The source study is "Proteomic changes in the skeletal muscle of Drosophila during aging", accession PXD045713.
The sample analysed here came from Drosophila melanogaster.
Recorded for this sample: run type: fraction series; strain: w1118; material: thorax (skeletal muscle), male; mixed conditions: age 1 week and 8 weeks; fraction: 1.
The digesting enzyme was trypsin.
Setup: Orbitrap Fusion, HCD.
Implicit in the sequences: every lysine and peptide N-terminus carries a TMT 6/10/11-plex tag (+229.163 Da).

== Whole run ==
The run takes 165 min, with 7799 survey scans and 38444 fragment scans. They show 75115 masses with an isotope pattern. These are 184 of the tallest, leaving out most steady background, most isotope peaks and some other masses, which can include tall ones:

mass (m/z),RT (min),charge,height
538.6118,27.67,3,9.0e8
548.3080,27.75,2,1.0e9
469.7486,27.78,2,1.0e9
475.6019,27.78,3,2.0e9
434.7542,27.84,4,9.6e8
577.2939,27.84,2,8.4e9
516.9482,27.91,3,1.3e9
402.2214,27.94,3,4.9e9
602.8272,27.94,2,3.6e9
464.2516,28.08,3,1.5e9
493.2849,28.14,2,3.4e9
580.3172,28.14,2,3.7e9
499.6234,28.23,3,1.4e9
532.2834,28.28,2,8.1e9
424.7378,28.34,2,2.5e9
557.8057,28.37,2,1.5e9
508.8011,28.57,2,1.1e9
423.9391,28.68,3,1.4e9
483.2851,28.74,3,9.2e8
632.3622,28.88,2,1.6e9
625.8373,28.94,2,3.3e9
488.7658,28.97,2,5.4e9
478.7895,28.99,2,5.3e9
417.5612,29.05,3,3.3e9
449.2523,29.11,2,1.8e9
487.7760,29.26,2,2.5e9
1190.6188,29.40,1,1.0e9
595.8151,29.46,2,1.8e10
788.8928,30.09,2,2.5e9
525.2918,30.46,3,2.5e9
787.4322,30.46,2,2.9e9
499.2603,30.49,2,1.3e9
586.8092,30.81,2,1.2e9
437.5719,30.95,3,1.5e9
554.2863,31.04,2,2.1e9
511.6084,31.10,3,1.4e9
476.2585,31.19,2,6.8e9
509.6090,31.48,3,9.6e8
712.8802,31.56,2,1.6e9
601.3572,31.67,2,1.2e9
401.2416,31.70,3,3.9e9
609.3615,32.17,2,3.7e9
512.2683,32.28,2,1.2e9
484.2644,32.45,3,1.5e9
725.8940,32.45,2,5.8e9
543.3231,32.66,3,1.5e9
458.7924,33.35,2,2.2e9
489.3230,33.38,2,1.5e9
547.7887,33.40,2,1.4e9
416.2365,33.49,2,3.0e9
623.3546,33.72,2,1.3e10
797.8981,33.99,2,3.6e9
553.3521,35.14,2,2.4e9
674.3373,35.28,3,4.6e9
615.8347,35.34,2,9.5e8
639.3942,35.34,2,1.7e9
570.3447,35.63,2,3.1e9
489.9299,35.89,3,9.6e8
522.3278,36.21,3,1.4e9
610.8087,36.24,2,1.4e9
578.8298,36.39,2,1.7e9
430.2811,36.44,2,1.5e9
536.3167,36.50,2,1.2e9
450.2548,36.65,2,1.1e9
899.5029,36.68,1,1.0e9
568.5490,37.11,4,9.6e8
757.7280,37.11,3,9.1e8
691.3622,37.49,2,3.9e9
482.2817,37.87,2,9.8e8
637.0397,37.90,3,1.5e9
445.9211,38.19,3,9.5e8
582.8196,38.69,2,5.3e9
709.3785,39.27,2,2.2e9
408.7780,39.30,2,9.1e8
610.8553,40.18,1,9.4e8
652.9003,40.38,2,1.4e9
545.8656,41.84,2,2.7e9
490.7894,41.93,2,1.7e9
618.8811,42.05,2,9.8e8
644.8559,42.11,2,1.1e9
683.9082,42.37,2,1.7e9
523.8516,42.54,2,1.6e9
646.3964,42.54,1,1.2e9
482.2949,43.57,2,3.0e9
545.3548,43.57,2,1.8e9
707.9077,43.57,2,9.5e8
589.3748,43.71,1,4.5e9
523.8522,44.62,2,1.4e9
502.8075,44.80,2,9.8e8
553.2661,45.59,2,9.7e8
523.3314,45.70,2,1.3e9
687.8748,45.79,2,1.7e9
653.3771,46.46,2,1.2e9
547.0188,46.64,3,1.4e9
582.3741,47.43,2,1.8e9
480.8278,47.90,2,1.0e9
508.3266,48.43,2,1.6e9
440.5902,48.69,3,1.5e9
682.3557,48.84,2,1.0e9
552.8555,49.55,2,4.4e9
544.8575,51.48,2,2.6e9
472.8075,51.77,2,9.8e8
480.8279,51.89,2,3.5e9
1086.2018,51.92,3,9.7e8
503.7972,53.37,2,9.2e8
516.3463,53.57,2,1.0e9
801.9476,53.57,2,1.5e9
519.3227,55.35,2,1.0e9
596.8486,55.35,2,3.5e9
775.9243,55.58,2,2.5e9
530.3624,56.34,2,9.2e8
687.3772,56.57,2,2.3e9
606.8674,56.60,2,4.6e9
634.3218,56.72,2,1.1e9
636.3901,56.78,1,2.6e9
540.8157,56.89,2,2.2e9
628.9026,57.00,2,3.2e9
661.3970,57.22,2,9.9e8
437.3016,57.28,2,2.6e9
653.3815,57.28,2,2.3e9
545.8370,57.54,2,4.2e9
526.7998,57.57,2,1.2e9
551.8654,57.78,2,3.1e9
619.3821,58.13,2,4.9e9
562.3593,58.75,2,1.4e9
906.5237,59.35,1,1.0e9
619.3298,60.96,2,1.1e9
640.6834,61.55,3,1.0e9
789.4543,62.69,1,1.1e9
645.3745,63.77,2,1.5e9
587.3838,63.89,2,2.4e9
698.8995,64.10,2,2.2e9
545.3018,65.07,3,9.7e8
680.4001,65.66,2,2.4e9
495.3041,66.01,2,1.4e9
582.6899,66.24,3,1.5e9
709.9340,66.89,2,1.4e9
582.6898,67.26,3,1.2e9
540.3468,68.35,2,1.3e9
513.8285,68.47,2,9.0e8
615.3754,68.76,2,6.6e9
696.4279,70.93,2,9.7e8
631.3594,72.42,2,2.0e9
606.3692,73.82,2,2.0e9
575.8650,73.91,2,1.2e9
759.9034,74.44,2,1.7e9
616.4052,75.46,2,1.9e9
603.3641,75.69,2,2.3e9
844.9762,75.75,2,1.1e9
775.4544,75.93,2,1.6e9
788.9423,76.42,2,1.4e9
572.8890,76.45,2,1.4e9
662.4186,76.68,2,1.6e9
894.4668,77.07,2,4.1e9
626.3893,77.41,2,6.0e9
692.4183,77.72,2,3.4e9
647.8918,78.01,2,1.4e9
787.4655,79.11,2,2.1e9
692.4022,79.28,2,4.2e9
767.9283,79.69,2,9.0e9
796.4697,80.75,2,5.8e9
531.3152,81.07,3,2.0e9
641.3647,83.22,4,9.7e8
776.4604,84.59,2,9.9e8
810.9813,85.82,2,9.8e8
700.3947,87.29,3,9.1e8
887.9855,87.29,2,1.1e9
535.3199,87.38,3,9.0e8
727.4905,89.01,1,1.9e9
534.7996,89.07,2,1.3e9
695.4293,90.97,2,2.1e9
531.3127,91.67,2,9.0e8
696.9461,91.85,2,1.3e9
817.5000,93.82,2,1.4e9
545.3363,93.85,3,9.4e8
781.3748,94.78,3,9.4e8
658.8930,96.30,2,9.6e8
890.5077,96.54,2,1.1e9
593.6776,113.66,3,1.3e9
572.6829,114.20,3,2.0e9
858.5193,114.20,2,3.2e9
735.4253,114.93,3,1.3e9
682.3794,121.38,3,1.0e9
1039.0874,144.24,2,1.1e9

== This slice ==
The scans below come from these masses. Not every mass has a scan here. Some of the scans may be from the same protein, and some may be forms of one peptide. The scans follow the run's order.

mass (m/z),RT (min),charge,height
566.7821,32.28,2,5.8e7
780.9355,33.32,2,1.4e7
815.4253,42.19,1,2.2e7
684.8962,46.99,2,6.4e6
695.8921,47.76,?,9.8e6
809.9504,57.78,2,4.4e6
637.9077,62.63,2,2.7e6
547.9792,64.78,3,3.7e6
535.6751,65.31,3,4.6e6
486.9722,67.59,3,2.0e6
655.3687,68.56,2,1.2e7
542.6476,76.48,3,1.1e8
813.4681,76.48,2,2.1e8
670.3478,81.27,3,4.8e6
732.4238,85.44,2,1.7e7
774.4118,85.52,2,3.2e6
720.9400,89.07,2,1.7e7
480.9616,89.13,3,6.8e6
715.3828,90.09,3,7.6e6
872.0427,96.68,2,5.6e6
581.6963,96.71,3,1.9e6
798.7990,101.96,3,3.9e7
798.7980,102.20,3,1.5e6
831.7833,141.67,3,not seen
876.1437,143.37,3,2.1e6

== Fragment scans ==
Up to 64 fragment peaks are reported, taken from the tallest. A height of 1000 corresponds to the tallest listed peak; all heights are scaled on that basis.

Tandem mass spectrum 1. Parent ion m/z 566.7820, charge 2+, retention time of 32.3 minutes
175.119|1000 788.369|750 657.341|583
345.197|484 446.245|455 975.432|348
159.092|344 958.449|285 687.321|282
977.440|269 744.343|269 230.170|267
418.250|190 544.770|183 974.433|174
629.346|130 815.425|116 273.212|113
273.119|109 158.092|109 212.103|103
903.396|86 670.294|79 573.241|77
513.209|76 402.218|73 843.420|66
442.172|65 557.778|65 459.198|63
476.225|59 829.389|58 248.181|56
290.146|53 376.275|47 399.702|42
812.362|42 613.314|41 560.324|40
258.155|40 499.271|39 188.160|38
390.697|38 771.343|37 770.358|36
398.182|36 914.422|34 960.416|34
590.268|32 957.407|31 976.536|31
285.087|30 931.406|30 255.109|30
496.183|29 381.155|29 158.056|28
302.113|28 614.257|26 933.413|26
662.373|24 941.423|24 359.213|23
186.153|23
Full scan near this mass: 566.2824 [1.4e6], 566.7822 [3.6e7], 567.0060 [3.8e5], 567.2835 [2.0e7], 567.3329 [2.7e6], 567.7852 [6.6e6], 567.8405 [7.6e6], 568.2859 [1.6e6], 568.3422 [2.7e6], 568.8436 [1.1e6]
Marked peaks:
- y1, 175.119
- y2, 290.146
- y3, 476.225
- y4, 590.268
- y5, 687.321
- y6, 788.369
- b1, 345.197
- b2, 446.245
- b4, 657.341
- b5, 843.420
- b6, 958.449
- y1-NH3, 158.092
- y2-NH3, 273.119
- y3-NH3, 459.198
- y4-NH3, 573.241
- y5-NH3, 670.294
- y6-H2O, 770.358
- y6-NH3, 771.343
- b6-NH3, 941.423
- a2, 418.250
- a4, 629.346
- a5, 815.425
- p-H2O²⁺, 557.778
- PN internal, 212.103
- WD internal, 302.113
- PNW internal, 398.182
- PNWD internal, 513.209
- imm. W, 159.092
- cleaved tag, 230.170
Sequence: DTPNWDR
Posterior probability: 99%
Protein: glycerol kinase (Dmel\CG8298, Q7JY99)

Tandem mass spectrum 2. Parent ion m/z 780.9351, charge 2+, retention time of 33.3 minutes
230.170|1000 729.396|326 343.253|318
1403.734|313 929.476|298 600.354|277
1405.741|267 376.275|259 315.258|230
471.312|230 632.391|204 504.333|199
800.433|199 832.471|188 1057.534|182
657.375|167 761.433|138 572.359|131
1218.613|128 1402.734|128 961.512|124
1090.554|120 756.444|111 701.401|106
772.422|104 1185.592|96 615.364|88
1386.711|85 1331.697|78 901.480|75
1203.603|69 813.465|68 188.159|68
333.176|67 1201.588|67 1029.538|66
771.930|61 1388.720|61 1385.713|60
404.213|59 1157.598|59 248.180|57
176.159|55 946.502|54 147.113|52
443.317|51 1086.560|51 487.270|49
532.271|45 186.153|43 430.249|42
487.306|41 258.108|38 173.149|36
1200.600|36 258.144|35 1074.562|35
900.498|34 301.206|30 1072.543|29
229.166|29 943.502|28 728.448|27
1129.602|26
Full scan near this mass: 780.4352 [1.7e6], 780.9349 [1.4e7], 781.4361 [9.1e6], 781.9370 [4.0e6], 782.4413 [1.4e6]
Marked peaks:
- y1, 376.275
- y2, 504.333
- y3, 632.391
- y4, 761.433
- y5, 832.471
- y6, 961.512
- y7, 1090.554
- y8, 1218.613
- b1, 343.253
- b2, 471.312
- b3, 600.354
- b4, 729.396
- b5, 800.433
- b6, 929.476
- b7, 1057.534
- b8, 1185.592
- y2-NH3, 487.306
- y3-NH3, 615.364
- y6-H2O, 943.502
- y7-H2O, 1072.543
- y8-H2O, 1200.600
- y8-NH3, 1201.588
- a1, 315.258
- a2, 443.317
- a3, 572.359
- a4, 701.401
- a6, 901.480
- a7, 1029.538
- a8, 1157.598
- p-H2O²⁺, 771.930
- p-NH3²⁺, 772.422
- QE internal, 258.108
- cleaved tag, 230.170
Sequence: LQEEAEQQK
Posterior probability: 99%
Protein: Transport and Golgi organization protein 1 (Tango1, Q9VMA7)

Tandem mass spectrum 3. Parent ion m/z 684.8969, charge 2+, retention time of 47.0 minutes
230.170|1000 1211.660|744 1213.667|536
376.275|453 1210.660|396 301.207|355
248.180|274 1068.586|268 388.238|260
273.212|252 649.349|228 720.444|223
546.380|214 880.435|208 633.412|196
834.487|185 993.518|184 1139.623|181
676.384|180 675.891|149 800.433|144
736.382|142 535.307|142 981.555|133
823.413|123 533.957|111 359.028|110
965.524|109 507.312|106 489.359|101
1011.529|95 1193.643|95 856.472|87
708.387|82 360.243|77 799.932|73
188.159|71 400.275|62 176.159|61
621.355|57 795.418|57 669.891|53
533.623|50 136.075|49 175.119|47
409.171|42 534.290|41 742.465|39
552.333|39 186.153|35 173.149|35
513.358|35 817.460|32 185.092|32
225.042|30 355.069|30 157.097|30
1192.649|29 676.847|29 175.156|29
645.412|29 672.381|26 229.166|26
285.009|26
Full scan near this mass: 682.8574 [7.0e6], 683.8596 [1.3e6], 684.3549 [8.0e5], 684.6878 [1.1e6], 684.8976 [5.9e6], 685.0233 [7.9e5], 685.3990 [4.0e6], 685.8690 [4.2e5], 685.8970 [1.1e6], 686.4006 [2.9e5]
Marked peaks:
- y1, 376.275
- y2, 489.359
- y3, 546.380
- y4, 633.412
- y5, 720.444
- y6, 834.487
- y7, 981.555
- y8, 1068.586
- b1, 301.207
- b2, 388.238
- b3, 535.307
- b4, 649.349
- b5, 736.382
- b6, 823.413
- b7, 880.435
- b8, 993.518
- y6-NH3, 817.460
- a1, 273.212
- a2, 360.243
- a3, 507.312
- a4, 621.355
- a5, 708.387
- a6, 795.418
- a8, 965.524
- p-H2O²⁺, 675.891
- p-NH3²⁺, 676.384
- cleaved tag, 230.170
Sequence: ASFNSSGLK
Posterior probability: 99%
Protein: Autophagy-related 16, isoform F (Atg16, B7Z0R7)

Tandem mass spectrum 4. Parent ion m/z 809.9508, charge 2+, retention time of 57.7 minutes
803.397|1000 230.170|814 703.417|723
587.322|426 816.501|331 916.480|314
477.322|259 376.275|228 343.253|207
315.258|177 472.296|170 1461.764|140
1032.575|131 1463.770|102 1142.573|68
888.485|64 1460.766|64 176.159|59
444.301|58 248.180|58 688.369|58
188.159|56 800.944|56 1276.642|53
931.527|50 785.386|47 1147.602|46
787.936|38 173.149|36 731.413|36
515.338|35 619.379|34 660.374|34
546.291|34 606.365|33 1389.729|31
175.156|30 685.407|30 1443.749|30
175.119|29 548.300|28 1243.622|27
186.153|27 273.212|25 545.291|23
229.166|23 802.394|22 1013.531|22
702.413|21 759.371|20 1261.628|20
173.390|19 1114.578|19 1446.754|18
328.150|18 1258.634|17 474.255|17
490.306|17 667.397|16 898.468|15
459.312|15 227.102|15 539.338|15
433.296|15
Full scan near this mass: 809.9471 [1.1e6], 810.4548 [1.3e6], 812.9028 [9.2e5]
Marked peaks:
- y1, 376.275
- y2, 477.322
- y3, 606.365
- y4, 703.417
- y5, 816.501
- y6, 931.527
- y7, 1032.575
- y8, 1147.602
- y9, 1276.642
- b1, 343.253
- b2, 472.296
- b3, 587.322
- b4, 688.369
- b5, 803.397
- b6, 916.480
- b7, 1013.531
- b8, 1142.573
- b9, 1243.622
- y2-H2O, 459.312
- y4-H2O, 685.407
- y9-H2O, 1258.634
- b5-H2O, 785.386
- b6-H2O, 898.468
- a1, 315.258
- a2, 444.301
- a4, 660.374
- a6, 888.485
- a8, 1114.578
- p-H2O²⁺, 800.944
- PE internal, 227.102
- PET internal, 328.150
- cleaved tag, 230.170
Sequence: LEDTDLPETK
Posterior probability: 99%
Protein: type I protein arginine methyltransferase (Art3, Q9VFB3)

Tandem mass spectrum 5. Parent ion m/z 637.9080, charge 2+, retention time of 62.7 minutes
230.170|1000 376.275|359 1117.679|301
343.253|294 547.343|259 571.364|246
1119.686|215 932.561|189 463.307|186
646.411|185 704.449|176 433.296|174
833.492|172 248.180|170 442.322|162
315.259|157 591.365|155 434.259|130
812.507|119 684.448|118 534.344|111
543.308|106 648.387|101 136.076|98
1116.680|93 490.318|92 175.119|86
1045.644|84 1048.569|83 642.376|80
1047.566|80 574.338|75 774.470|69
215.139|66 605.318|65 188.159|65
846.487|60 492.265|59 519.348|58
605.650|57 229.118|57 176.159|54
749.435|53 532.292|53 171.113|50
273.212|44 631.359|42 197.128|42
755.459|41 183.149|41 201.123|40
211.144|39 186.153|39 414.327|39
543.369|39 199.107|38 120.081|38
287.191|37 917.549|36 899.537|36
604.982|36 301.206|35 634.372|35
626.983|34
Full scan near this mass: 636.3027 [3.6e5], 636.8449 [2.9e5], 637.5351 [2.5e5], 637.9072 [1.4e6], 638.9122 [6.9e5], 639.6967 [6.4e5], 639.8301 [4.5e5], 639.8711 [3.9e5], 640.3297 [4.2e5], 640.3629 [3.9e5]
Marked peaks:
- y1, 376.275
- y2, 463.307
- y3, 591.365
- y4, 704.449
- y5, 833.492
- y6, 932.561
- b1, 343.253
- b2, 442.322
- b3, 571.364
- b4, 684.448
- b5, 812.507
- b6, 899.537
- y3-NH3, 574.338
- a1, 315.259
- a2, 414.327
- a3, 543.369
- cleaved tag, 230.170
Sequence: LVELQSK
Posterior probability: 99%
Protein: Transport and Golgi organization protein 1 (Tango1, Q9VMA7)

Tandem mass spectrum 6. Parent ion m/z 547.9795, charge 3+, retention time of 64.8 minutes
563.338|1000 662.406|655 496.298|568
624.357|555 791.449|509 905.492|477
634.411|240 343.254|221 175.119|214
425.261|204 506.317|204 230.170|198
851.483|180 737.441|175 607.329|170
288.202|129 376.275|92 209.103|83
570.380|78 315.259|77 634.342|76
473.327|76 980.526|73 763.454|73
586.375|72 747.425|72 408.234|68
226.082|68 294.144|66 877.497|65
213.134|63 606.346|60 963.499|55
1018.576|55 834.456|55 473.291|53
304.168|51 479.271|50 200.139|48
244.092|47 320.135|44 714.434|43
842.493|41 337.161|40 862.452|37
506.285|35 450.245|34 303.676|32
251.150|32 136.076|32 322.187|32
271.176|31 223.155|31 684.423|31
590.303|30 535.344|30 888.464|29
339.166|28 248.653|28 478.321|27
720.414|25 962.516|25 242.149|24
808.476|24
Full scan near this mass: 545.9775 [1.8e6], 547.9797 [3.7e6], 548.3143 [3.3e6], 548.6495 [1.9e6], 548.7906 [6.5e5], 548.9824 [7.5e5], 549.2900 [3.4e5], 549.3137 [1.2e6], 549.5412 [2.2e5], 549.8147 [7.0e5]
Marked peaks:
- y1, 175.119
- y2, 288.202
- y3, 425.261
- y3²⁺, 213.134
- y4, 496.298
- y4²⁺, 248.653
- y5, 624.357
- y6, 737.441
- y7, 851.483
- y8, 980.526
- b1, 343.254
- b2, 506.317
- b3, 563.338
- b4, 662.406
- b5, 791.449
- b6, 905.492
- b7, 1018.576
- y2-NH3, 271.176
- y3-NH3, 408.234
- y4-NH3, 479.271
- y5-NH3, 607.329
- y5-NH3²⁺, 304.168
- y6-NH3, 720.414
- y7-NH3, 834.456
- y8-H2O, 962.516
- y8-NH3, 963.499
- b6-NH3, 888.464
- a1, 315.259
- a2, 478.321
- a3, 535.344
- a4, 634.411
- a5, 763.454
- a6, 877.497
- AH internal, 209.103
- HI-CO internal, 223.155
- EN-H2O internal, 226.082
- LQ internal, 242.149
- EN internal, 244.092
- HI internal, 251.150
- AHI internal, 322.187
- QAH internal, 337.161
- LQAH internal, 450.245
- imm. Y, 136.076
- cleaved tag, 230.170
Sequence: LYGVENLQAHIR
Posterior probability: 99%
Protein: Aromatic-L-amino-acid decarboxylase (Ddc, P05031)

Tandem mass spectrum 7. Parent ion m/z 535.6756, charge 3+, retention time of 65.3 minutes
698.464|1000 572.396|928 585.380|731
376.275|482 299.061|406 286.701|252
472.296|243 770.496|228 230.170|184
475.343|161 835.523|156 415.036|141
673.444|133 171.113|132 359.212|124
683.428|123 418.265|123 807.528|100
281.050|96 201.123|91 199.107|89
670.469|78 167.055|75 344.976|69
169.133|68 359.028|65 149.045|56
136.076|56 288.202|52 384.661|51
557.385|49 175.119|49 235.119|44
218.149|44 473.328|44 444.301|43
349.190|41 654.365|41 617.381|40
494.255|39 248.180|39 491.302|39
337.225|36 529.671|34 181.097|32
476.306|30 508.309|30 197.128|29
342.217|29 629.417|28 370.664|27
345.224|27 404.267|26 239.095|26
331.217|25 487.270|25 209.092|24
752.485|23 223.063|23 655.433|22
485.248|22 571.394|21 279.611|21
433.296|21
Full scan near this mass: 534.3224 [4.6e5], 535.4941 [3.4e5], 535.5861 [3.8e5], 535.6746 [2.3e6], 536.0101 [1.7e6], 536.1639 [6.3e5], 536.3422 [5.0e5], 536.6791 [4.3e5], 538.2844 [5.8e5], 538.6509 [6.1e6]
Marked peaks:
- y1, 376.275
- y2, 475.343
- y3, 572.396
- y3²⁺, 286.701
- y4, 673.444
- y4²⁺, 337.225
- y5, 770.496
- b1, 359.212
- b2, 472.296
- b3, 585.380
- b4, 698.464
- b5, 835.523
- b5²⁺, 418.265
- y4-H2O, 655.433
- y5-H2O, 752.485
- b7-H2O²⁺, 508.309
- a1, 331.217
- a2, 444.301
- a3, 557.385
- a4, 670.469
- a5, 807.528
- p-H2O³⁺, 529.671
- PV-CO internal, 169.133
- PT-CO internal, 171.113
- PT-H2O internal, 181.097
- PV internal, 197.128
- PT internal, 199.107
- HP internal, 235.119
- cleaved tag, 230.170
Sequence: EILLHPTPVK
Posterior probability: 99%
Protein: tRNA (guanine(37)-N(1))-methyltransferase (CG32281, Q8IRE4)

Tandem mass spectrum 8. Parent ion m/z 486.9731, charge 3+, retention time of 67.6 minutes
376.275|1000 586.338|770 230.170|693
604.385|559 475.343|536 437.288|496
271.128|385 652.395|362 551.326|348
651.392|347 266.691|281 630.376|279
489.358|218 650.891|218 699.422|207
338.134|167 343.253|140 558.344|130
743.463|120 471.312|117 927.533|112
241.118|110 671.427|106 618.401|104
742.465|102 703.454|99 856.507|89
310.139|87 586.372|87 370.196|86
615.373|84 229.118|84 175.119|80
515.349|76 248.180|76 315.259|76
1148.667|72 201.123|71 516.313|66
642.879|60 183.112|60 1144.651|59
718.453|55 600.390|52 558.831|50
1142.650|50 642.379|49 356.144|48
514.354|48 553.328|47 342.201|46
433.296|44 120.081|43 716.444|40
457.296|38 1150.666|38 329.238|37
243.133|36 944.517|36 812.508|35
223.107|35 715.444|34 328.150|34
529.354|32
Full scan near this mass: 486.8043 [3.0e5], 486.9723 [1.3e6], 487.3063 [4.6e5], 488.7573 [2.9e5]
Marked peaks:
- y1, 376.275
- y2²⁺, 266.691
- y5²⁺, 437.288
- y7²⁺, 558.831
- b1, 343.253
- b2, 471.312
- b3, 586.338
- b4, 699.422
- b5, 812.508
- b6, 927.533
- y2-NH3, 515.349
- y3-NH3, 630.376
- y4-NH3, 743.463
- a1, 315.259
- a3, 558.344
- a4, 671.427
- DLI internal, 342.201
- cleaved tag, 230.170
Sequence: LQDLIDRK
Posterior probability: 99%
Protein: Conserved oligomeric Golgi complex subunit 2 (Cog2, Q9VF78)

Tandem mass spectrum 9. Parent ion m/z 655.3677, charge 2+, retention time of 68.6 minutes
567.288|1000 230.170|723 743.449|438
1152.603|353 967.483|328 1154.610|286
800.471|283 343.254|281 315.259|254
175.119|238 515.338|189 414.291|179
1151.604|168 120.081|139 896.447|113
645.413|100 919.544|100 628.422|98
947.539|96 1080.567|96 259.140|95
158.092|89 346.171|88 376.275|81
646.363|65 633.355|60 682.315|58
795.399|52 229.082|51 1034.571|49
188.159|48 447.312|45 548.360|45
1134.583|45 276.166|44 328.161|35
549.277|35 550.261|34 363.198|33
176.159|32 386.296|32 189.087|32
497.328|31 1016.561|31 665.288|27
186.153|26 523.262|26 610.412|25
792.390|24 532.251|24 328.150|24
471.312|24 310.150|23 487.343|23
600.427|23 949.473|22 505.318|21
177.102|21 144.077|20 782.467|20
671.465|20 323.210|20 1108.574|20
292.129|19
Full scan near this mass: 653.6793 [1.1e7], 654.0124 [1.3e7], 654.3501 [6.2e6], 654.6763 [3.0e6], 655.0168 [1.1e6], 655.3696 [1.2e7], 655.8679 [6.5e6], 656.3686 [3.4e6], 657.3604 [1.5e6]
Marked peaks:
- y1, 175.119
- y2, 276.166
- y3, 363.198
- y5, 567.288
- y6, 682.315
- y7, 795.399
- y8, 896.447
- y9, 967.483
- b1, 343.254
- b2, 414.291
- b3, 515.338
- b4, 628.422
- b5, 743.449
- b6, 800.471
- b7, 947.539
- b8, 1034.571
- y1-NH3, 158.092
- y2-NH3, 259.140
- y3-NH3, 346.171
- y5-H2O, 549.277
- y5-NH3, 550.261
- y6-NH3, 665.288
- y9-H2O, 949.473
- b3-H2O, 497.328
- b4-H2O, 610.412
- b6-H2O, 782.467
- b8-H2O, 1016.561
- a1, 315.259
- a2, 386.296
- a3, 487.343
- a4, 600.427
- a7, 919.544
- p-H2O²⁺, 646.363
- ST internal, 189.087
- GFS internal, 292.129
- imm. F, 120.081
- cleaved tag, 230.170
Sequence: IATLDGFSTR
Posterior probability: 99%
Protein: Kinesin-like protein (Klp31E, Q9NGN7)

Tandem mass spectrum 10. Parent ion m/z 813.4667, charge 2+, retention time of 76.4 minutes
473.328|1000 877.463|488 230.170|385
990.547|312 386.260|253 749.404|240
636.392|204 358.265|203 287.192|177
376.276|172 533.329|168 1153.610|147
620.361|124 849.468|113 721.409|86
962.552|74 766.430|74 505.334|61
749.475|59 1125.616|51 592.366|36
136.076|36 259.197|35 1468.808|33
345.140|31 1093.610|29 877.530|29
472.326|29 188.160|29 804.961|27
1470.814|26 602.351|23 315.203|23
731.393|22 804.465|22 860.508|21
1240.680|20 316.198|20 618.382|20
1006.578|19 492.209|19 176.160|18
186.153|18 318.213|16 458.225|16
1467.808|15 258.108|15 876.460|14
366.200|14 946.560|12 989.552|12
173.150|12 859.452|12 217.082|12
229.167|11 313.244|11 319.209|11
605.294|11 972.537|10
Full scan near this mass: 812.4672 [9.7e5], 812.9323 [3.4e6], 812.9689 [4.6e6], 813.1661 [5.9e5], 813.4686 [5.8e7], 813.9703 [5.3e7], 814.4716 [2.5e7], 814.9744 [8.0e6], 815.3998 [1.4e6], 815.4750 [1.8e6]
Marked peaks:
- y1, 376.276
- y2, 473.328
- y3, 636.392
- y4, 749.475
- y5, 877.530
- y6, 1006.578
- y7, 1093.610
- y8, 1240.680
- b1, 287.192
- b2, 386.260
- b3, 533.329
- b4, 620.361
- b5, 749.404
- b6, 877.463
- b7, 990.547
- b8, 1153.610
- y3-H2O, 618.382
- y5-NH3, 860.508
- y6-NH3, 989.552
- b4-H2O, 602.351
- b5-H2O, 731.393
- b6-H2O, 859.452
- b7-H2O, 972.537
- a1, 259.197
- a2, 358.265
- a3, 505.334
- a4, 592.366
- a5, 721.409
- a6, 849.468
- a7, 962.552
- a8, 1125.616
- p-H2O²⁺, 804.465
- p-NH3²⁺, 804.961
- SE internal, 217.082
- EQ internal, 258.108
- SEQ internal, 345.140
- SEQL internal, 458.225
- FSEQ internal, 492.209
- imm. Y, 136.076
- cleaved tag, 230.170
Sequence: GVFSEQLYPK
Posterior probability: 99%
Protein: Glutathione S transferase T1 (GstT1, Q7K0B6)

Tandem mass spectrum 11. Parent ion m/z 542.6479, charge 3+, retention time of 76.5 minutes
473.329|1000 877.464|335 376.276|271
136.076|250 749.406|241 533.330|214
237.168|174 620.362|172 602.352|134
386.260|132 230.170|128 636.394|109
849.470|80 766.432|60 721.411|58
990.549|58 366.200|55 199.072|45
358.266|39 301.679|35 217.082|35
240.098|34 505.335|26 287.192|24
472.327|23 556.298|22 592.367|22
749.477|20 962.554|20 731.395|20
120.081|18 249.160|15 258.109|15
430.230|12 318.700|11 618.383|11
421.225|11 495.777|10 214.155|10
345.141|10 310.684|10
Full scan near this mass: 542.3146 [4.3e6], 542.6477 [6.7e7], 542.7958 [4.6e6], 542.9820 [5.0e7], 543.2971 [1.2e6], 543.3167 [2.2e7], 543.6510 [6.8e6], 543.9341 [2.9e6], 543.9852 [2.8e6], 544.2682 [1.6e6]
The same neutral mass as scan 10, at another charge and at about the same time. Recurring here: that scan's b4, b5, b6, b7, y1, y2, y3 and y4.
Marked peaks:
- y1, 376.276
- y2, 473.329
- y2²⁺, 237.168
- y3, 636.394
- y3²⁺, 318.700
- y4, 749.477
- b1, 287.192
- b2, 386.260
- b3, 533.330
- b4, 620.362
- b5, 749.406
- b6, 877.464
- b7, 990.549
- y3-H2O, 618.383
- b4-H2O, 602.352
- b5-H2O, 731.395
- a2, 358.266
- a3, 505.335
- a4, 592.367
- a5, 721.411
- a6, 849.470
- a7, 962.554
- SE-H2O internal, 199.072
- SE internal, 217.082
- EQ-H2O internal, 240.098
- EQ internal, 258.109
- SEQ internal, 345.141
- imm. F, 120.081
- imm. Y, 136.076
- cleaved tag, 230.170
Sequence: GVFSEQLYPK
Posterior probability: 99%
Protein: Glutathione S transferase T1 (GstT1, Q7K0B6)

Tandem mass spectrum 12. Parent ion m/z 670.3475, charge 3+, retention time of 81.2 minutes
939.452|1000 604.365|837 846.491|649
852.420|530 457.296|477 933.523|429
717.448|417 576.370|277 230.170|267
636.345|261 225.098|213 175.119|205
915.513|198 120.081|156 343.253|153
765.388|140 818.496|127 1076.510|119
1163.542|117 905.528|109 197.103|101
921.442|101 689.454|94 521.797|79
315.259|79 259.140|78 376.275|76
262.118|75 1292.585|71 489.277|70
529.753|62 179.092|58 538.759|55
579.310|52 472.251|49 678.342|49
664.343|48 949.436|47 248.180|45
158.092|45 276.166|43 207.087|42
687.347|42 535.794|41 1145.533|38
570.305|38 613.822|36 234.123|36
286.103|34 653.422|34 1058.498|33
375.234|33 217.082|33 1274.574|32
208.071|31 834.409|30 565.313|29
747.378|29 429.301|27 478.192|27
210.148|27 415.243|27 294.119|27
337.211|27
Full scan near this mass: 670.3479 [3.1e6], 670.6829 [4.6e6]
Marked peaks:
- y1, 175.119
- y2, 276.166
- y3, 375.234
- y4, 489.277
- y5, 636.345
- y6, 765.388
- y7, 852.420
- y8, 939.452
- y9, 1076.510
- y9²⁺, 538.759
- y10, 1163.542
- y11, 1292.585
- b1, 343.253
- b2, 457.296
- b3, 604.365
- b4, 717.448
- b5, 846.491
- b6, 933.523
- b7²⁺, 535.794
- b8²⁺, 579.310
- b10²⁺, 687.347
- y1-NH3, 158.092
- y2-NH3, 259.140
- y4-NH3, 472.251
- y6-H2O, 747.378
- y7-H2O, 834.409
- y8-H2O, 921.442
- y9-H2O, 1058.498
- y9-H2O²⁺, 529.753
- y10-H2O, 1145.533
- y11-H2O, 1274.574
- b6-H2O, 915.513
- b8-H2O²⁺, 570.305
- b9-H2O²⁺, 613.822
- b10-H2O²⁺, 678.342
- a1, 315.259
- a2, 429.301
- a3, 576.370
- a4, 689.454
- a5, 818.496
- a6, 905.528
- p-H2O³⁺, 664.343
- SH-CO internal, 197.103
- SH-H2O internal, 207.087
- ES internal, 217.082
- SH internal, 225.098
- NF-CO internal, 234.123
- NF internal, 262.118
- SEFN internal, 478.192
- imm. F, 120.081
- cleaved tag, 230.170
Sequence: LNFLESHSSEFNVTR
Posterior probability: 99%
Protein: Lon protease homolog, mitochondrial (Lon, Q7KUT2)

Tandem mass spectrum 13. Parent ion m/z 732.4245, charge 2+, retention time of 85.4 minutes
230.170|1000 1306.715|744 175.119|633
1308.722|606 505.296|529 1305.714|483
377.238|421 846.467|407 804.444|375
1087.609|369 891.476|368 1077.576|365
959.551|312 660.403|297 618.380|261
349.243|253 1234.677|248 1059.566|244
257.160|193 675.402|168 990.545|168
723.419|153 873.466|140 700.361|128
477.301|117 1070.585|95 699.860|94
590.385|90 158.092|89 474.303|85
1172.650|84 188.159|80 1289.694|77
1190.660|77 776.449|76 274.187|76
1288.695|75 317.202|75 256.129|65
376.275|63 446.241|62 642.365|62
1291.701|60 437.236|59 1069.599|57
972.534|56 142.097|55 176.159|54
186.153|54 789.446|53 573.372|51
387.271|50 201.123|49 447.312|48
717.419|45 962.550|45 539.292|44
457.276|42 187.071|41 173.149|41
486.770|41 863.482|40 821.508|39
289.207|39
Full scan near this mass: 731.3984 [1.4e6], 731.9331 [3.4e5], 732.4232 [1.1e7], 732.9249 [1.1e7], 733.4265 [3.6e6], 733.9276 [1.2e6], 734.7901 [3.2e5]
Marked peaks:
- y1, 175.119
- y2, 274.187
- y3, 387.271
- y4, 474.303
- y5, 573.372
- y6, 660.403
- y7, 789.446
- y8, 846.467
- y9, 959.551
- y10, 1087.609
- b1, 377.238
- b2, 505.296
- b3, 618.380
- b4, 675.402
- b5, 804.444
- b6, 891.476
- b7, 990.545
- b8, 1077.576
- b9, 1190.660
- y1-NH3, 158.092
- y2-NH3, 257.160
- y4-NH3, 457.276
- y10-H2O, 1069.599
- y10-NH3, 1070.585
- b6-H2O, 873.466
- b7-H2O, 972.534
- b8-H2O, 1059.566
- b9-H2O, 1172.650
- a1, 349.243
- a2, 477.301
- a3, 590.385
- a5, 776.449
- a6, 863.482
- a7, 962.550
- p-H2O²⁺, 723.419
- GE internal, 187.071
- SI internal, 201.123
- cleaved tag, 230.170
Sequence: FQLGESVSIVR
Posterior probability: 99%
Protein: Glutathione S transferase T1 (GstT1, Q7K0B6)

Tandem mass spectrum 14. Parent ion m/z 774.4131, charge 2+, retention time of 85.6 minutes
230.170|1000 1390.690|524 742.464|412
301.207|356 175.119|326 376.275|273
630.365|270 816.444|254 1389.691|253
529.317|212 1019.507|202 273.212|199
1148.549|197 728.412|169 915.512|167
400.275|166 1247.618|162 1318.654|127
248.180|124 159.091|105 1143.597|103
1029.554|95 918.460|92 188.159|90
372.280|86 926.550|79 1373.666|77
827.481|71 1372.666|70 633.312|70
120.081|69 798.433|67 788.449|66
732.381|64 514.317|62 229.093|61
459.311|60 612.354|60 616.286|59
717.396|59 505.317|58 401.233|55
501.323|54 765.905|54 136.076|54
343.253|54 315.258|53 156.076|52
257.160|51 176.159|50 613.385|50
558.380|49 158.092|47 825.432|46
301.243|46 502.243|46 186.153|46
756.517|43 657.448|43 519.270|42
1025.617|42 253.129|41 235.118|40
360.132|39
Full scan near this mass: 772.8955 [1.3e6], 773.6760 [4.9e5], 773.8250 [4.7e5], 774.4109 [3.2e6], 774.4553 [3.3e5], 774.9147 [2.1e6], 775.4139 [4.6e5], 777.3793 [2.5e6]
Marked peaks:
- y1, 175.119
- y4, 519.270
- y5, 633.312
- y6, 732.381
- y7, 918.460
- y8, 1019.507
- y9, 1148.549
- y10, 1247.618
- b1, 301.207
- b2, 400.275
- b3, 529.317
- b4, 630.365
- b5, 816.444
- b6, 915.512
- b7, 1029.554
- b8, 1143.597
- y1-NH3, 158.092
- y2-NH3, 257.160
- y4-NH3, 502.243
- y5-NH3, 616.286
- b4-H2O, 612.354
- b5-H2O, 798.433
- a1, 273.212
- a2, 372.280
- a3, 501.323
- a5, 788.449
- p-NH3²⁺, 765.905
- NN internal, 229.093
- NNM internal, 360.132
- imm. W, 159.091
- cleaved tag, 230.170
Sequence: AVETWVNNMVR
Posterior probability: 99%
Protein: IP21418p (Sid, Q9VAU2)

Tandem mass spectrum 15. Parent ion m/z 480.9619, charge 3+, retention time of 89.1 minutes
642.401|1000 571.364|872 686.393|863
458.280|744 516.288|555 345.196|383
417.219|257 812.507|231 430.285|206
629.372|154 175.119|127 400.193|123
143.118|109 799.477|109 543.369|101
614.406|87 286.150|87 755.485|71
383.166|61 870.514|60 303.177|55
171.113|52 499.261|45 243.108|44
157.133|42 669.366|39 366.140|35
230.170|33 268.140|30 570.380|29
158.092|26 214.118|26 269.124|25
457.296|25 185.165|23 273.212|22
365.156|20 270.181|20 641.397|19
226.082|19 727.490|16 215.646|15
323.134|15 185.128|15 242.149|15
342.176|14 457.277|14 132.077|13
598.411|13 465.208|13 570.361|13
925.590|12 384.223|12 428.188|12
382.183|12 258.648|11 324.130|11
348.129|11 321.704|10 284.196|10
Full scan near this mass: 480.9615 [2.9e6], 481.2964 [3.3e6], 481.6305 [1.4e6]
Marked peaks:
- y1, 175.119
- y2, 303.177
- y3, 417.219
- y4, 516.288
- y4²⁺, 258.648
- y5, 629.372
- y6, 686.393
- y7, 799.477
- y8, 870.514
- b1, 345.196
- b2, 458.280
- b3, 571.364
- b4, 642.401
- b5, 755.485
- b6, 812.507
- b7, 925.590
- y1-NH3, 158.092
- y2-NH3, 286.150
- y3-NH3, 400.193
- y4-NH3, 499.261
- y6-NH3, 669.366
- a2, 430.285
- a3, 543.369
- a4, 614.406
- a5, 727.490
- IG-CO internal, 143.118
- IA-CO internal, 157.133
- IG internal, 171.113
- IA internal, 185.128
- VN internal, 214.118
- AIG internal, 242.149
- NQ internal, 243.108
- GIV internal, 270.181
- IGI internal, 284.196
- VNQ internal, 342.176
- GIVN internal, 384.223
- cleaved tag, 230.170
Sequence: DIIAIGIVNQR
Posterior probability: 99%
Protein: glycerol kinase (Dmel\CG8298, Q7JY99)

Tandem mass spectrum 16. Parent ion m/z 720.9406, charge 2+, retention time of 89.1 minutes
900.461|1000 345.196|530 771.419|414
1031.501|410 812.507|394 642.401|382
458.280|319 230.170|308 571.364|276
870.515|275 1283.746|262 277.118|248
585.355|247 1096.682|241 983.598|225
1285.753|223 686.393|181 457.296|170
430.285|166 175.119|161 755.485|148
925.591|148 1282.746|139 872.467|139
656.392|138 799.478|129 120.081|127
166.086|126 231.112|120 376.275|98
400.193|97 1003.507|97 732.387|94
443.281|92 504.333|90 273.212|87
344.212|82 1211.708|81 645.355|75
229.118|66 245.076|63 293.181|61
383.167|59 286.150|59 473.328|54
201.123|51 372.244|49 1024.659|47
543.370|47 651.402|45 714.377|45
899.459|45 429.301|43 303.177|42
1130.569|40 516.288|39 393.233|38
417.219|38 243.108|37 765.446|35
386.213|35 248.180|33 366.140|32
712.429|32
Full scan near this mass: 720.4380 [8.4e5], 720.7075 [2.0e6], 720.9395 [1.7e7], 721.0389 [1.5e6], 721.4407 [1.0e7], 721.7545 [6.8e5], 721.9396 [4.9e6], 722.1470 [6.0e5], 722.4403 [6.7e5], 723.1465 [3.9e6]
Same neutral mass as scan 15, in a different charge state and at about the same time. The peaks in common include that scan's b7, y1, y2, y3, y4, y6, y7 and y8.
Marked peaks:
- y1, 175.119
- y2, 303.177
- y3, 417.219
- y4, 516.288
- y6, 686.393
- y7, 799.478
- y8, 870.515
- y9, 983.598
- y10, 1096.682
- b1, 345.196
- b2, 458.280
- b3, 571.364
- b4, 642.401
- b5, 755.485
- b6, 812.507
- b7, 925.591
- b8, 1024.659
- y2-NH3, 286.150
- y3-NH3, 400.193
- a2, 430.285
- a3, 543.370
- p-NH3²⁺, 712.429
- NQ internal, 243.108
- cleaved tag, 230.170
Sequence: DIIAIGIVNQR
Posterior probability: 99%
Protein: glycerol kinase (Dmel\CG8298, Q7JY99)

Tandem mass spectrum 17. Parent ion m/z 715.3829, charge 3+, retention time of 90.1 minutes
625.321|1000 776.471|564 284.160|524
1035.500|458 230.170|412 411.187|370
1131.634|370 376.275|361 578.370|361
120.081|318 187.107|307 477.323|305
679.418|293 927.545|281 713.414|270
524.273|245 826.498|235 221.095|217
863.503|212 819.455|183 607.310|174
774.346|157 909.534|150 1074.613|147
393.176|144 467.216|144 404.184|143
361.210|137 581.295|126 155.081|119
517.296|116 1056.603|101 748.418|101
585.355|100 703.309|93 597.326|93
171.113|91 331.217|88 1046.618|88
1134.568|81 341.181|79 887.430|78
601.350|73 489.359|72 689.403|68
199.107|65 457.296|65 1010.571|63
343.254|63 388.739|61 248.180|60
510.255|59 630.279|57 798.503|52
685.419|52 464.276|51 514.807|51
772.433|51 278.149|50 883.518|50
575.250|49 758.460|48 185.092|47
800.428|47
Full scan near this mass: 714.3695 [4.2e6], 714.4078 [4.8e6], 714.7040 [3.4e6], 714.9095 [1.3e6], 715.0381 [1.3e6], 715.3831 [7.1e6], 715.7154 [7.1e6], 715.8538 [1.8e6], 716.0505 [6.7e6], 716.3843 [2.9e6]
Marked peaks:
- y1, 376.275
- y2, 477.323
- y3, 578.370
- y4, 679.418
- y5, 776.471
- y5²⁺, 388.739
- y6, 863.503
- y7, 1010.571
- b1, 361.210
- b2, 524.273
- b3, 625.321
- b7, 1035.500
- b8, 1134.568
- y5-H2O, 758.460
- b3-H2O, 607.310
- a3, 597.326
- TP-CO internal, 171.113
- SP internal, 185.092
- TP internal, 199.107
- PPTD internal, 411.187
- PPTDV internal, 510.255
- imm. F, 120.081
- cleaved tag, 230.170
Sequence: MYTPPTDVFSPTTTK
Posterior probability: 99%
Protein: glycerol kinase (Dmel\CG8298, Q7JY99)

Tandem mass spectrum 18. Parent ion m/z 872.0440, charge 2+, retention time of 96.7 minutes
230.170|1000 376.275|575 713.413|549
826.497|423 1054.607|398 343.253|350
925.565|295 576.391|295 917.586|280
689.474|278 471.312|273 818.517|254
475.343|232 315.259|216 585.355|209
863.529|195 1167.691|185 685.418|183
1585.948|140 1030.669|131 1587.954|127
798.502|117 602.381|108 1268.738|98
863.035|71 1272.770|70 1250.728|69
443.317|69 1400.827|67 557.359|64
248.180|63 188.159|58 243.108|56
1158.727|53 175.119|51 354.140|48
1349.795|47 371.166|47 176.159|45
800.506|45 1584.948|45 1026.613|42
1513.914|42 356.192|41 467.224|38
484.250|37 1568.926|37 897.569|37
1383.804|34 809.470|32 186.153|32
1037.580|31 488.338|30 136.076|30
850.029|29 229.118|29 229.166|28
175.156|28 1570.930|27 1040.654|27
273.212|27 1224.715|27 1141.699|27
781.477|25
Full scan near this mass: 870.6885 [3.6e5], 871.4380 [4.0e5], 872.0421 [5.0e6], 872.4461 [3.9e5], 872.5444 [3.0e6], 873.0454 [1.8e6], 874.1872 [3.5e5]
Marked peaks:
- y1, 376.275
- y2, 475.343
- y3, 576.391
- y4, 689.474
- y5, 818.517
- y6, 917.586
- y7, 1030.669
- y8, 1158.727
- y9, 1272.770
- y10, 1400.827
- b1, 343.253
- b2, 471.312
- b3, 585.355
- b4, 713.413
- b5, 826.497
- b6, 925.565
- b7, 1054.607
- b8, 1167.691
- b9, 1268.738
- y5-H2O, 800.506
- y8-NH3, 1141.699
- y10-NH3, 1383.804
- b5-NH3, 809.470
- b7-NH3, 1037.580
- b9-H2O, 1250.728
- b10-H2O, 1349.795
- a1, 315.259
- a2, 443.317
- a3, 557.359
- a4, 685.418
- a5, 798.502
- a6, 897.569
- a7, 1026.613
- p-H2O²⁺, 863.035
- p-NH3²⁺, 863.529
- VE internal, 229.118
- QN internal, 243.108
- NQI internal, 356.192
- QNQ internal, 371.166
- QNQI internal, 484.250
- cleaved tag, 230.170
Sequence: LQNQIVELTVK
Posterior probability: 99%
Protein: Transport and Golgi organization protein 1 (Tango1, Q9VMA7)

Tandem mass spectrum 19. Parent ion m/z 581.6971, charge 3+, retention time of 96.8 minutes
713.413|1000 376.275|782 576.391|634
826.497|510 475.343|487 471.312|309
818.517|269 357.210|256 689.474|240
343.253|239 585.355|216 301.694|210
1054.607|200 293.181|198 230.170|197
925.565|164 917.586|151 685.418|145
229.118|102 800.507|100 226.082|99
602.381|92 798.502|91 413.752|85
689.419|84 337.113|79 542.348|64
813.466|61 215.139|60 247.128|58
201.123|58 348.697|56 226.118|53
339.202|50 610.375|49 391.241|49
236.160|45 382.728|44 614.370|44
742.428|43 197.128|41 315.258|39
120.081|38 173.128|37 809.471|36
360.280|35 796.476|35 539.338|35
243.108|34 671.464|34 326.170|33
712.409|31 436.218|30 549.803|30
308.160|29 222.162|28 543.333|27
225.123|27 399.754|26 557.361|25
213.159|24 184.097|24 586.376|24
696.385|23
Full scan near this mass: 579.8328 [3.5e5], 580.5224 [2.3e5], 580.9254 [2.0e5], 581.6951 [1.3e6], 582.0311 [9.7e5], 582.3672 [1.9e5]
The same neutral mass as scan 18, in a different charge state and at about the same time. The peaks in common include that scan's b6, b7, y1, y2, y3, y4, y5 and y6.
Marked peaks:
- y1, 376.275
- y2, 475.343
- y3, 576.391
- y4, 689.474
- y5, 818.517
- y6, 917.586
- b1, 343.253
- b2, 471.312
- b3, 585.355
- b4, 713.413
- b5, 826.497
- b6, 925.565
- b7, 1054.607
- y4-H2O, 671.464
- y5-H2O, 800.507
- b4-NH3, 696.385
- b5-NH3, 809.471
- a1, 315.258
- a3, 557.361
- a4, 685.418
- a5, 798.502
- TV-CO internal, 173.128
- LT-H2O internal, 197.128
- TV internal, 201.123
- IV internal, 213.159
- LT internal, 215.139
- VE internal, 229.118
- QN internal, 243.108
- cleaved tag, 230.170
Sequence: LQNQIVELTVK
Posterior probability: 99%
Protein: Transport and Golgi organization protein 1 (Tango1, Q9VMA7)

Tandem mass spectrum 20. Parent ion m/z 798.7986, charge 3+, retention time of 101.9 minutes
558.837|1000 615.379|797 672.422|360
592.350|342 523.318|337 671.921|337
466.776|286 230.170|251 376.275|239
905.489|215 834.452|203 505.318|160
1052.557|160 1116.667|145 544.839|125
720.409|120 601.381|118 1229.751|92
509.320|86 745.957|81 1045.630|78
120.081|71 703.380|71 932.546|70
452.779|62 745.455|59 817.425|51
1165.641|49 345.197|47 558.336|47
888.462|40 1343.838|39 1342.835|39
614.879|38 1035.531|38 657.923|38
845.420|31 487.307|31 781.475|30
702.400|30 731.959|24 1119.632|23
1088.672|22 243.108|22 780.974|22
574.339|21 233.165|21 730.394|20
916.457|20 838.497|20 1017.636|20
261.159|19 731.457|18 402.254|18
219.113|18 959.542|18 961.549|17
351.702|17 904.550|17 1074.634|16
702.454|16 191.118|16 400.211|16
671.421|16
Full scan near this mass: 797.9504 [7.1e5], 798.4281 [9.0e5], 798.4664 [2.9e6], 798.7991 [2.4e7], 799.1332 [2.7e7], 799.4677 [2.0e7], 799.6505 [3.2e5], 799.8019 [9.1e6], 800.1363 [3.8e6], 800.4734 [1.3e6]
Marked peaks:
- y1, 376.275
- y2, 505.318
- y3, 592.350
- y4, 720.409
- y5, 834.452
- y6, 905.489
- y7, 1052.557
- y8, 1165.641
- b1, 345.197
- b2, 702.454
- b3²⁺, 402.254
- b4, 932.546
- b4²⁺, 466.776
- b5, 1045.630
- b5²⁺, 523.318
- b6, 1116.667
- b6²⁺, 558.837
- b7, 1229.751
- b7²⁺, 615.379
- b8, 1342.835
- b8²⁺, 671.921
- b9²⁺, 745.455
- b10²⁺, 780.974
- y2-H2O, 487.307
- y3-H2O, 574.339
- y4-H2O, 702.400
- y4-NH3, 703.380
- y4-H2O²⁺, 351.702
- y5-NH3, 817.425
- y6-NH3, 888.462
- y7-NH3, 1035.531
- a4, 904.550
- a5, 1017.636
- a6, 1088.672
- FA-CO internal, 191.118
- FA internal, 219.113
- LF-CO internal, 233.165
- NQ internal, 243.108
- LF internal, 261.159
- imm. F, 120.081
- cleaved tag, 230.170
- b8²⁺+i, 672.422
- b9²⁺+i, 745.957
- b10²⁺+i, 781.475
- b8+i, 1343.838
Sequence: DKTELALLFANQSEK
Posterior probability: 99%
Protein: NADH-cytochrome b5 reductase (Dmel\CG5946, X2JGK6)

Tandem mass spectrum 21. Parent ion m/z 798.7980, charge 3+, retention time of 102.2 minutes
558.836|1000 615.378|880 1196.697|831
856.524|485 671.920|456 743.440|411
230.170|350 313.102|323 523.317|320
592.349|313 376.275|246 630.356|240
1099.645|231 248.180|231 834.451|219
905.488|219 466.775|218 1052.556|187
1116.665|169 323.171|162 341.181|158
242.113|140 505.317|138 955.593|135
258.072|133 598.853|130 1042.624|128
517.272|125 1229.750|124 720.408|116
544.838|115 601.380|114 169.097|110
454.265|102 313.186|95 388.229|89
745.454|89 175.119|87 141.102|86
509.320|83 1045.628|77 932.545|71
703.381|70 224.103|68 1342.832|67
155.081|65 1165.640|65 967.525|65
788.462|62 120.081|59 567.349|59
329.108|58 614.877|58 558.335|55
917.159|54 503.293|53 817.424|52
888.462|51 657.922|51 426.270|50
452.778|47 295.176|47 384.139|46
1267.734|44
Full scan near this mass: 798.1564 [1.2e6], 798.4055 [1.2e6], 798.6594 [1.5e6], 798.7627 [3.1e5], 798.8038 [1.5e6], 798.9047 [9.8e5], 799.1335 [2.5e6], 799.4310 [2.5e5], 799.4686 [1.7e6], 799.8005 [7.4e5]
The same precursor as scan 20 and at about the same time. Shared peaks include that scan's y1, y2, y3, y4, y5, y6, y7 and y8.
Marked peaks:
- y1, 376.275
- y2, 505.317
- y3, 592.349
- y4, 720.408
- y5, 834.451
- y6, 905.488
- y7, 1052.556
- y8, 1165.640
- b4, 932.545
- b4²⁺, 466.775
- b5, 1045.628
- b5²⁺, 523.317
- b6, 1116.665
- b6²⁺, 558.836
- b7, 1229.750
- b7²⁺, 615.378
- b8, 1342.832
- b8²⁺, 671.920
- b9²⁺, 745.454
- y4-NH3, 703.381
- y5-NH3, 817.424
- y6-NH3, 888.462
- b6-NH3, 1099.645
- imm. F, 120.081
- cleaved tag, 230.170
Sequence: DKTELALLFANQSEK
Posterior probability: 99%
Protein: NADH-cytochrome b5 reductase (Dmel\CG5946, X2JGK6)

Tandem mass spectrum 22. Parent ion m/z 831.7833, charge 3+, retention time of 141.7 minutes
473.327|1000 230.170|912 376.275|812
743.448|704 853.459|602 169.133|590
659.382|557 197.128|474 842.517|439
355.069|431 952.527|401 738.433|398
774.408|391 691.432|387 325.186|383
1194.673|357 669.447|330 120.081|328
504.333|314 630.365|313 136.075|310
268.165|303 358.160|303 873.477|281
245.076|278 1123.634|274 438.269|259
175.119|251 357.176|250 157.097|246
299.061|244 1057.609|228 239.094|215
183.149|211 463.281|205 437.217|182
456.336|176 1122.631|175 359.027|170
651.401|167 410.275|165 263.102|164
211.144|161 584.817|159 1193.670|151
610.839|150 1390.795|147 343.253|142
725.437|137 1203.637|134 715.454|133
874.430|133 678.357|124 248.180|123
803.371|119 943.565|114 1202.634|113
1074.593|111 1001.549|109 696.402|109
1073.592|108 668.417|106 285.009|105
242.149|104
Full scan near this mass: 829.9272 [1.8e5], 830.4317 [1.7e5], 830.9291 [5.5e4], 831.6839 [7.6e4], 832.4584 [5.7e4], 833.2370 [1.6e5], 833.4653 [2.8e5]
Marked peaks:
- y1, 175.119
- y7, 659.382
- y8, 774.408
- y9, 873.477
- y11, 1073.592
- y12, 1202.634
- b4, 630.365
- b5, 743.448
- b6, 842.517
- b7, 943.565
- b8, 1057.609
- b5-H2O, 725.437
- b9-NH3, 1203.637
- a5, 715.454
- imm. Y, 136.075
- cleaved tag, 230.170
- y11+i, 1074.593
Sequence: EITGLVTNYAESLVDGSGILGR
Posterior probability: 98%
Protein: Nuclear pore complex protein Nup205 (Nup205, Q8IQV9)

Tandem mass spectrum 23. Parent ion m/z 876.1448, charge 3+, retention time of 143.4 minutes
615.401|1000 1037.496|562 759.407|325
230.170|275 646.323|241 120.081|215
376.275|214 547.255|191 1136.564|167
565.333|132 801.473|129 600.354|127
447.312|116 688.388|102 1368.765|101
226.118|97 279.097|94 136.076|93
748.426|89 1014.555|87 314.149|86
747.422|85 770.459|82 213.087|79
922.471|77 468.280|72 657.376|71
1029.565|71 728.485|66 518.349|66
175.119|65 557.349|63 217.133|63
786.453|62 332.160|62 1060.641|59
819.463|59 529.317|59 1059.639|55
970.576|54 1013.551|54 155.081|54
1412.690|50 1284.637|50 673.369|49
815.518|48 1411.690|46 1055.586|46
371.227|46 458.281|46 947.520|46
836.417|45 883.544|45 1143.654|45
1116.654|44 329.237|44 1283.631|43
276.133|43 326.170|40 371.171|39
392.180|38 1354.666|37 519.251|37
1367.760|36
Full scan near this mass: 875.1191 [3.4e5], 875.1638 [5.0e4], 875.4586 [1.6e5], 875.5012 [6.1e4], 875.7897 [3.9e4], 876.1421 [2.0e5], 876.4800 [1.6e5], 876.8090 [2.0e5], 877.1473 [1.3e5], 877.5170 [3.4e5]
Marked peaks:
- y1, 376.275
- y2, 447.312
- y3, 518.349
- y4, 615.401
- y5, 728.485
- y6, 815.518
- y8, 1059.639
- y9, 1116.654
- b3, 547.255
- b4, 646.323
- b5, 759.407
- b6, 922.471
- b7, 1037.496
- b8, 1136.564
- b9, 1283.631
- b10, 1354.666
- b11, 1411.690
- y14-H2O²⁺, 786.453
- GP internal, 155.081
- FAG internal, 276.133
- YD internal, 279.097
- PFS-H2O internal, 314.149
- PFS internal, 332.160
- LYD internal, 392.180
- imm. F, 120.081
- imm. Y, 136.076
- cleaved tag, 230.170
- y8+i, 1060.641
- b9+i, 1284.637
- b11+i, 1412.690
Sequence: SDDVLYDVFAGVGPFSIPAAK
Posterior probability: 99%
Protein: tRNA (guanine(37)-N(1))-methyltransferase (CG32281, Q8IRE4)

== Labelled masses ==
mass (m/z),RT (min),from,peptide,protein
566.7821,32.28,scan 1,DTPNWDR,glycerol kinase (Q7JY99)
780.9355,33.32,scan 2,LQEEAEQQK,Tango1
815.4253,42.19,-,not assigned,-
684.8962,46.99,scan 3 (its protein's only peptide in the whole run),ASFNSSGLK,Atg16 (rests on one peptide)
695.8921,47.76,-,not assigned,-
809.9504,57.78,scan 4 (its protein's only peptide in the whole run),LEDTDLPETK,Art3 (rests on one peptide)
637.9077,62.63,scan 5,LVELQSK,Tango1
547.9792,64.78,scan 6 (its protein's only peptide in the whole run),LYGVENLQAHIR,Ddc (rests on one peptide)
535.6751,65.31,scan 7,EILLHPTPVK,CG32281
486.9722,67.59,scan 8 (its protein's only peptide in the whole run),LQDLIDRK,Cog2 (rests on one peptide)
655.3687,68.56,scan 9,IATLDGFSTR,Klp31E
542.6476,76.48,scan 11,GVFSEQLYPK,GstT1
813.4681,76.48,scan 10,GVFSEQLYPK,GstT1
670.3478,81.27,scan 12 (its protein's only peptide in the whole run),LNFLESHSSEFNVTR,Lon (rests on one peptide)
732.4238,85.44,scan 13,FQLGESVSIVR,GstT1
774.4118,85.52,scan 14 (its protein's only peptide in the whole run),AVETWVNNMVR,Sid (rests on one peptide)
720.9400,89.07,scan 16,DIIAIGIVNQR,glycerol kinase (Q7JY99)
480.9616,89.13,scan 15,DIIAIGIVNQR,glycerol kinase (Q7JY99)
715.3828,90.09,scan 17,MYTPPTDVFSPTTTK,glycerol kinase (Q7JY99)
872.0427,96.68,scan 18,LQNQIVELTVK,Tango1
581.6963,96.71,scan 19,LQNQIVELTVK,Tango1
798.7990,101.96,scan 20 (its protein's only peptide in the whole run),DKTELALLFANQSEK,NADH-cytochrome b5 reductase (X2JGK6) (rests on one peptide)
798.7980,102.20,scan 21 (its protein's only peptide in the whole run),DKTELALLFANQSEK,NADH-cytochrome b5 reductase (X2JGK6) (rests on one peptide)
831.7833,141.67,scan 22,EITGLVTNYAESLVDGSGILGR,Nup205
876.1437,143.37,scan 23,SDDVLYDVFAGVGPFSIPAAK,CG32281

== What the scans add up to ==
- Scans 1, 15, 16 and 17: 3 peptides of glycerol kinase (Dmel\CG8298, Q7JY99). These scans cover residues 84-94, 440-446 and 509-523 of its 596 residues.
- Scans 2, 5, 18 and 19: 3 peptides of Transport and Golgi organization protein 1 (Tango1, Q9VMA7). These scans cover residues 546-554, 1023-1033 and 1086-1092 of its 1430 residues.
- Scans 7 and 23: 2 peptides of tRNA (guanine(37)-N(1))-methyltransferase (CG32281, Q8IRE4). These scans cover residues 90-99 and 249-269 of its 457 residues.
- Scans 10, 11 and 13: 2 peptides of Glutathione S transferase T1 (GstT1, Q7K0B6). These scans cover residues 64-74 and 80-89 of its 228 residues.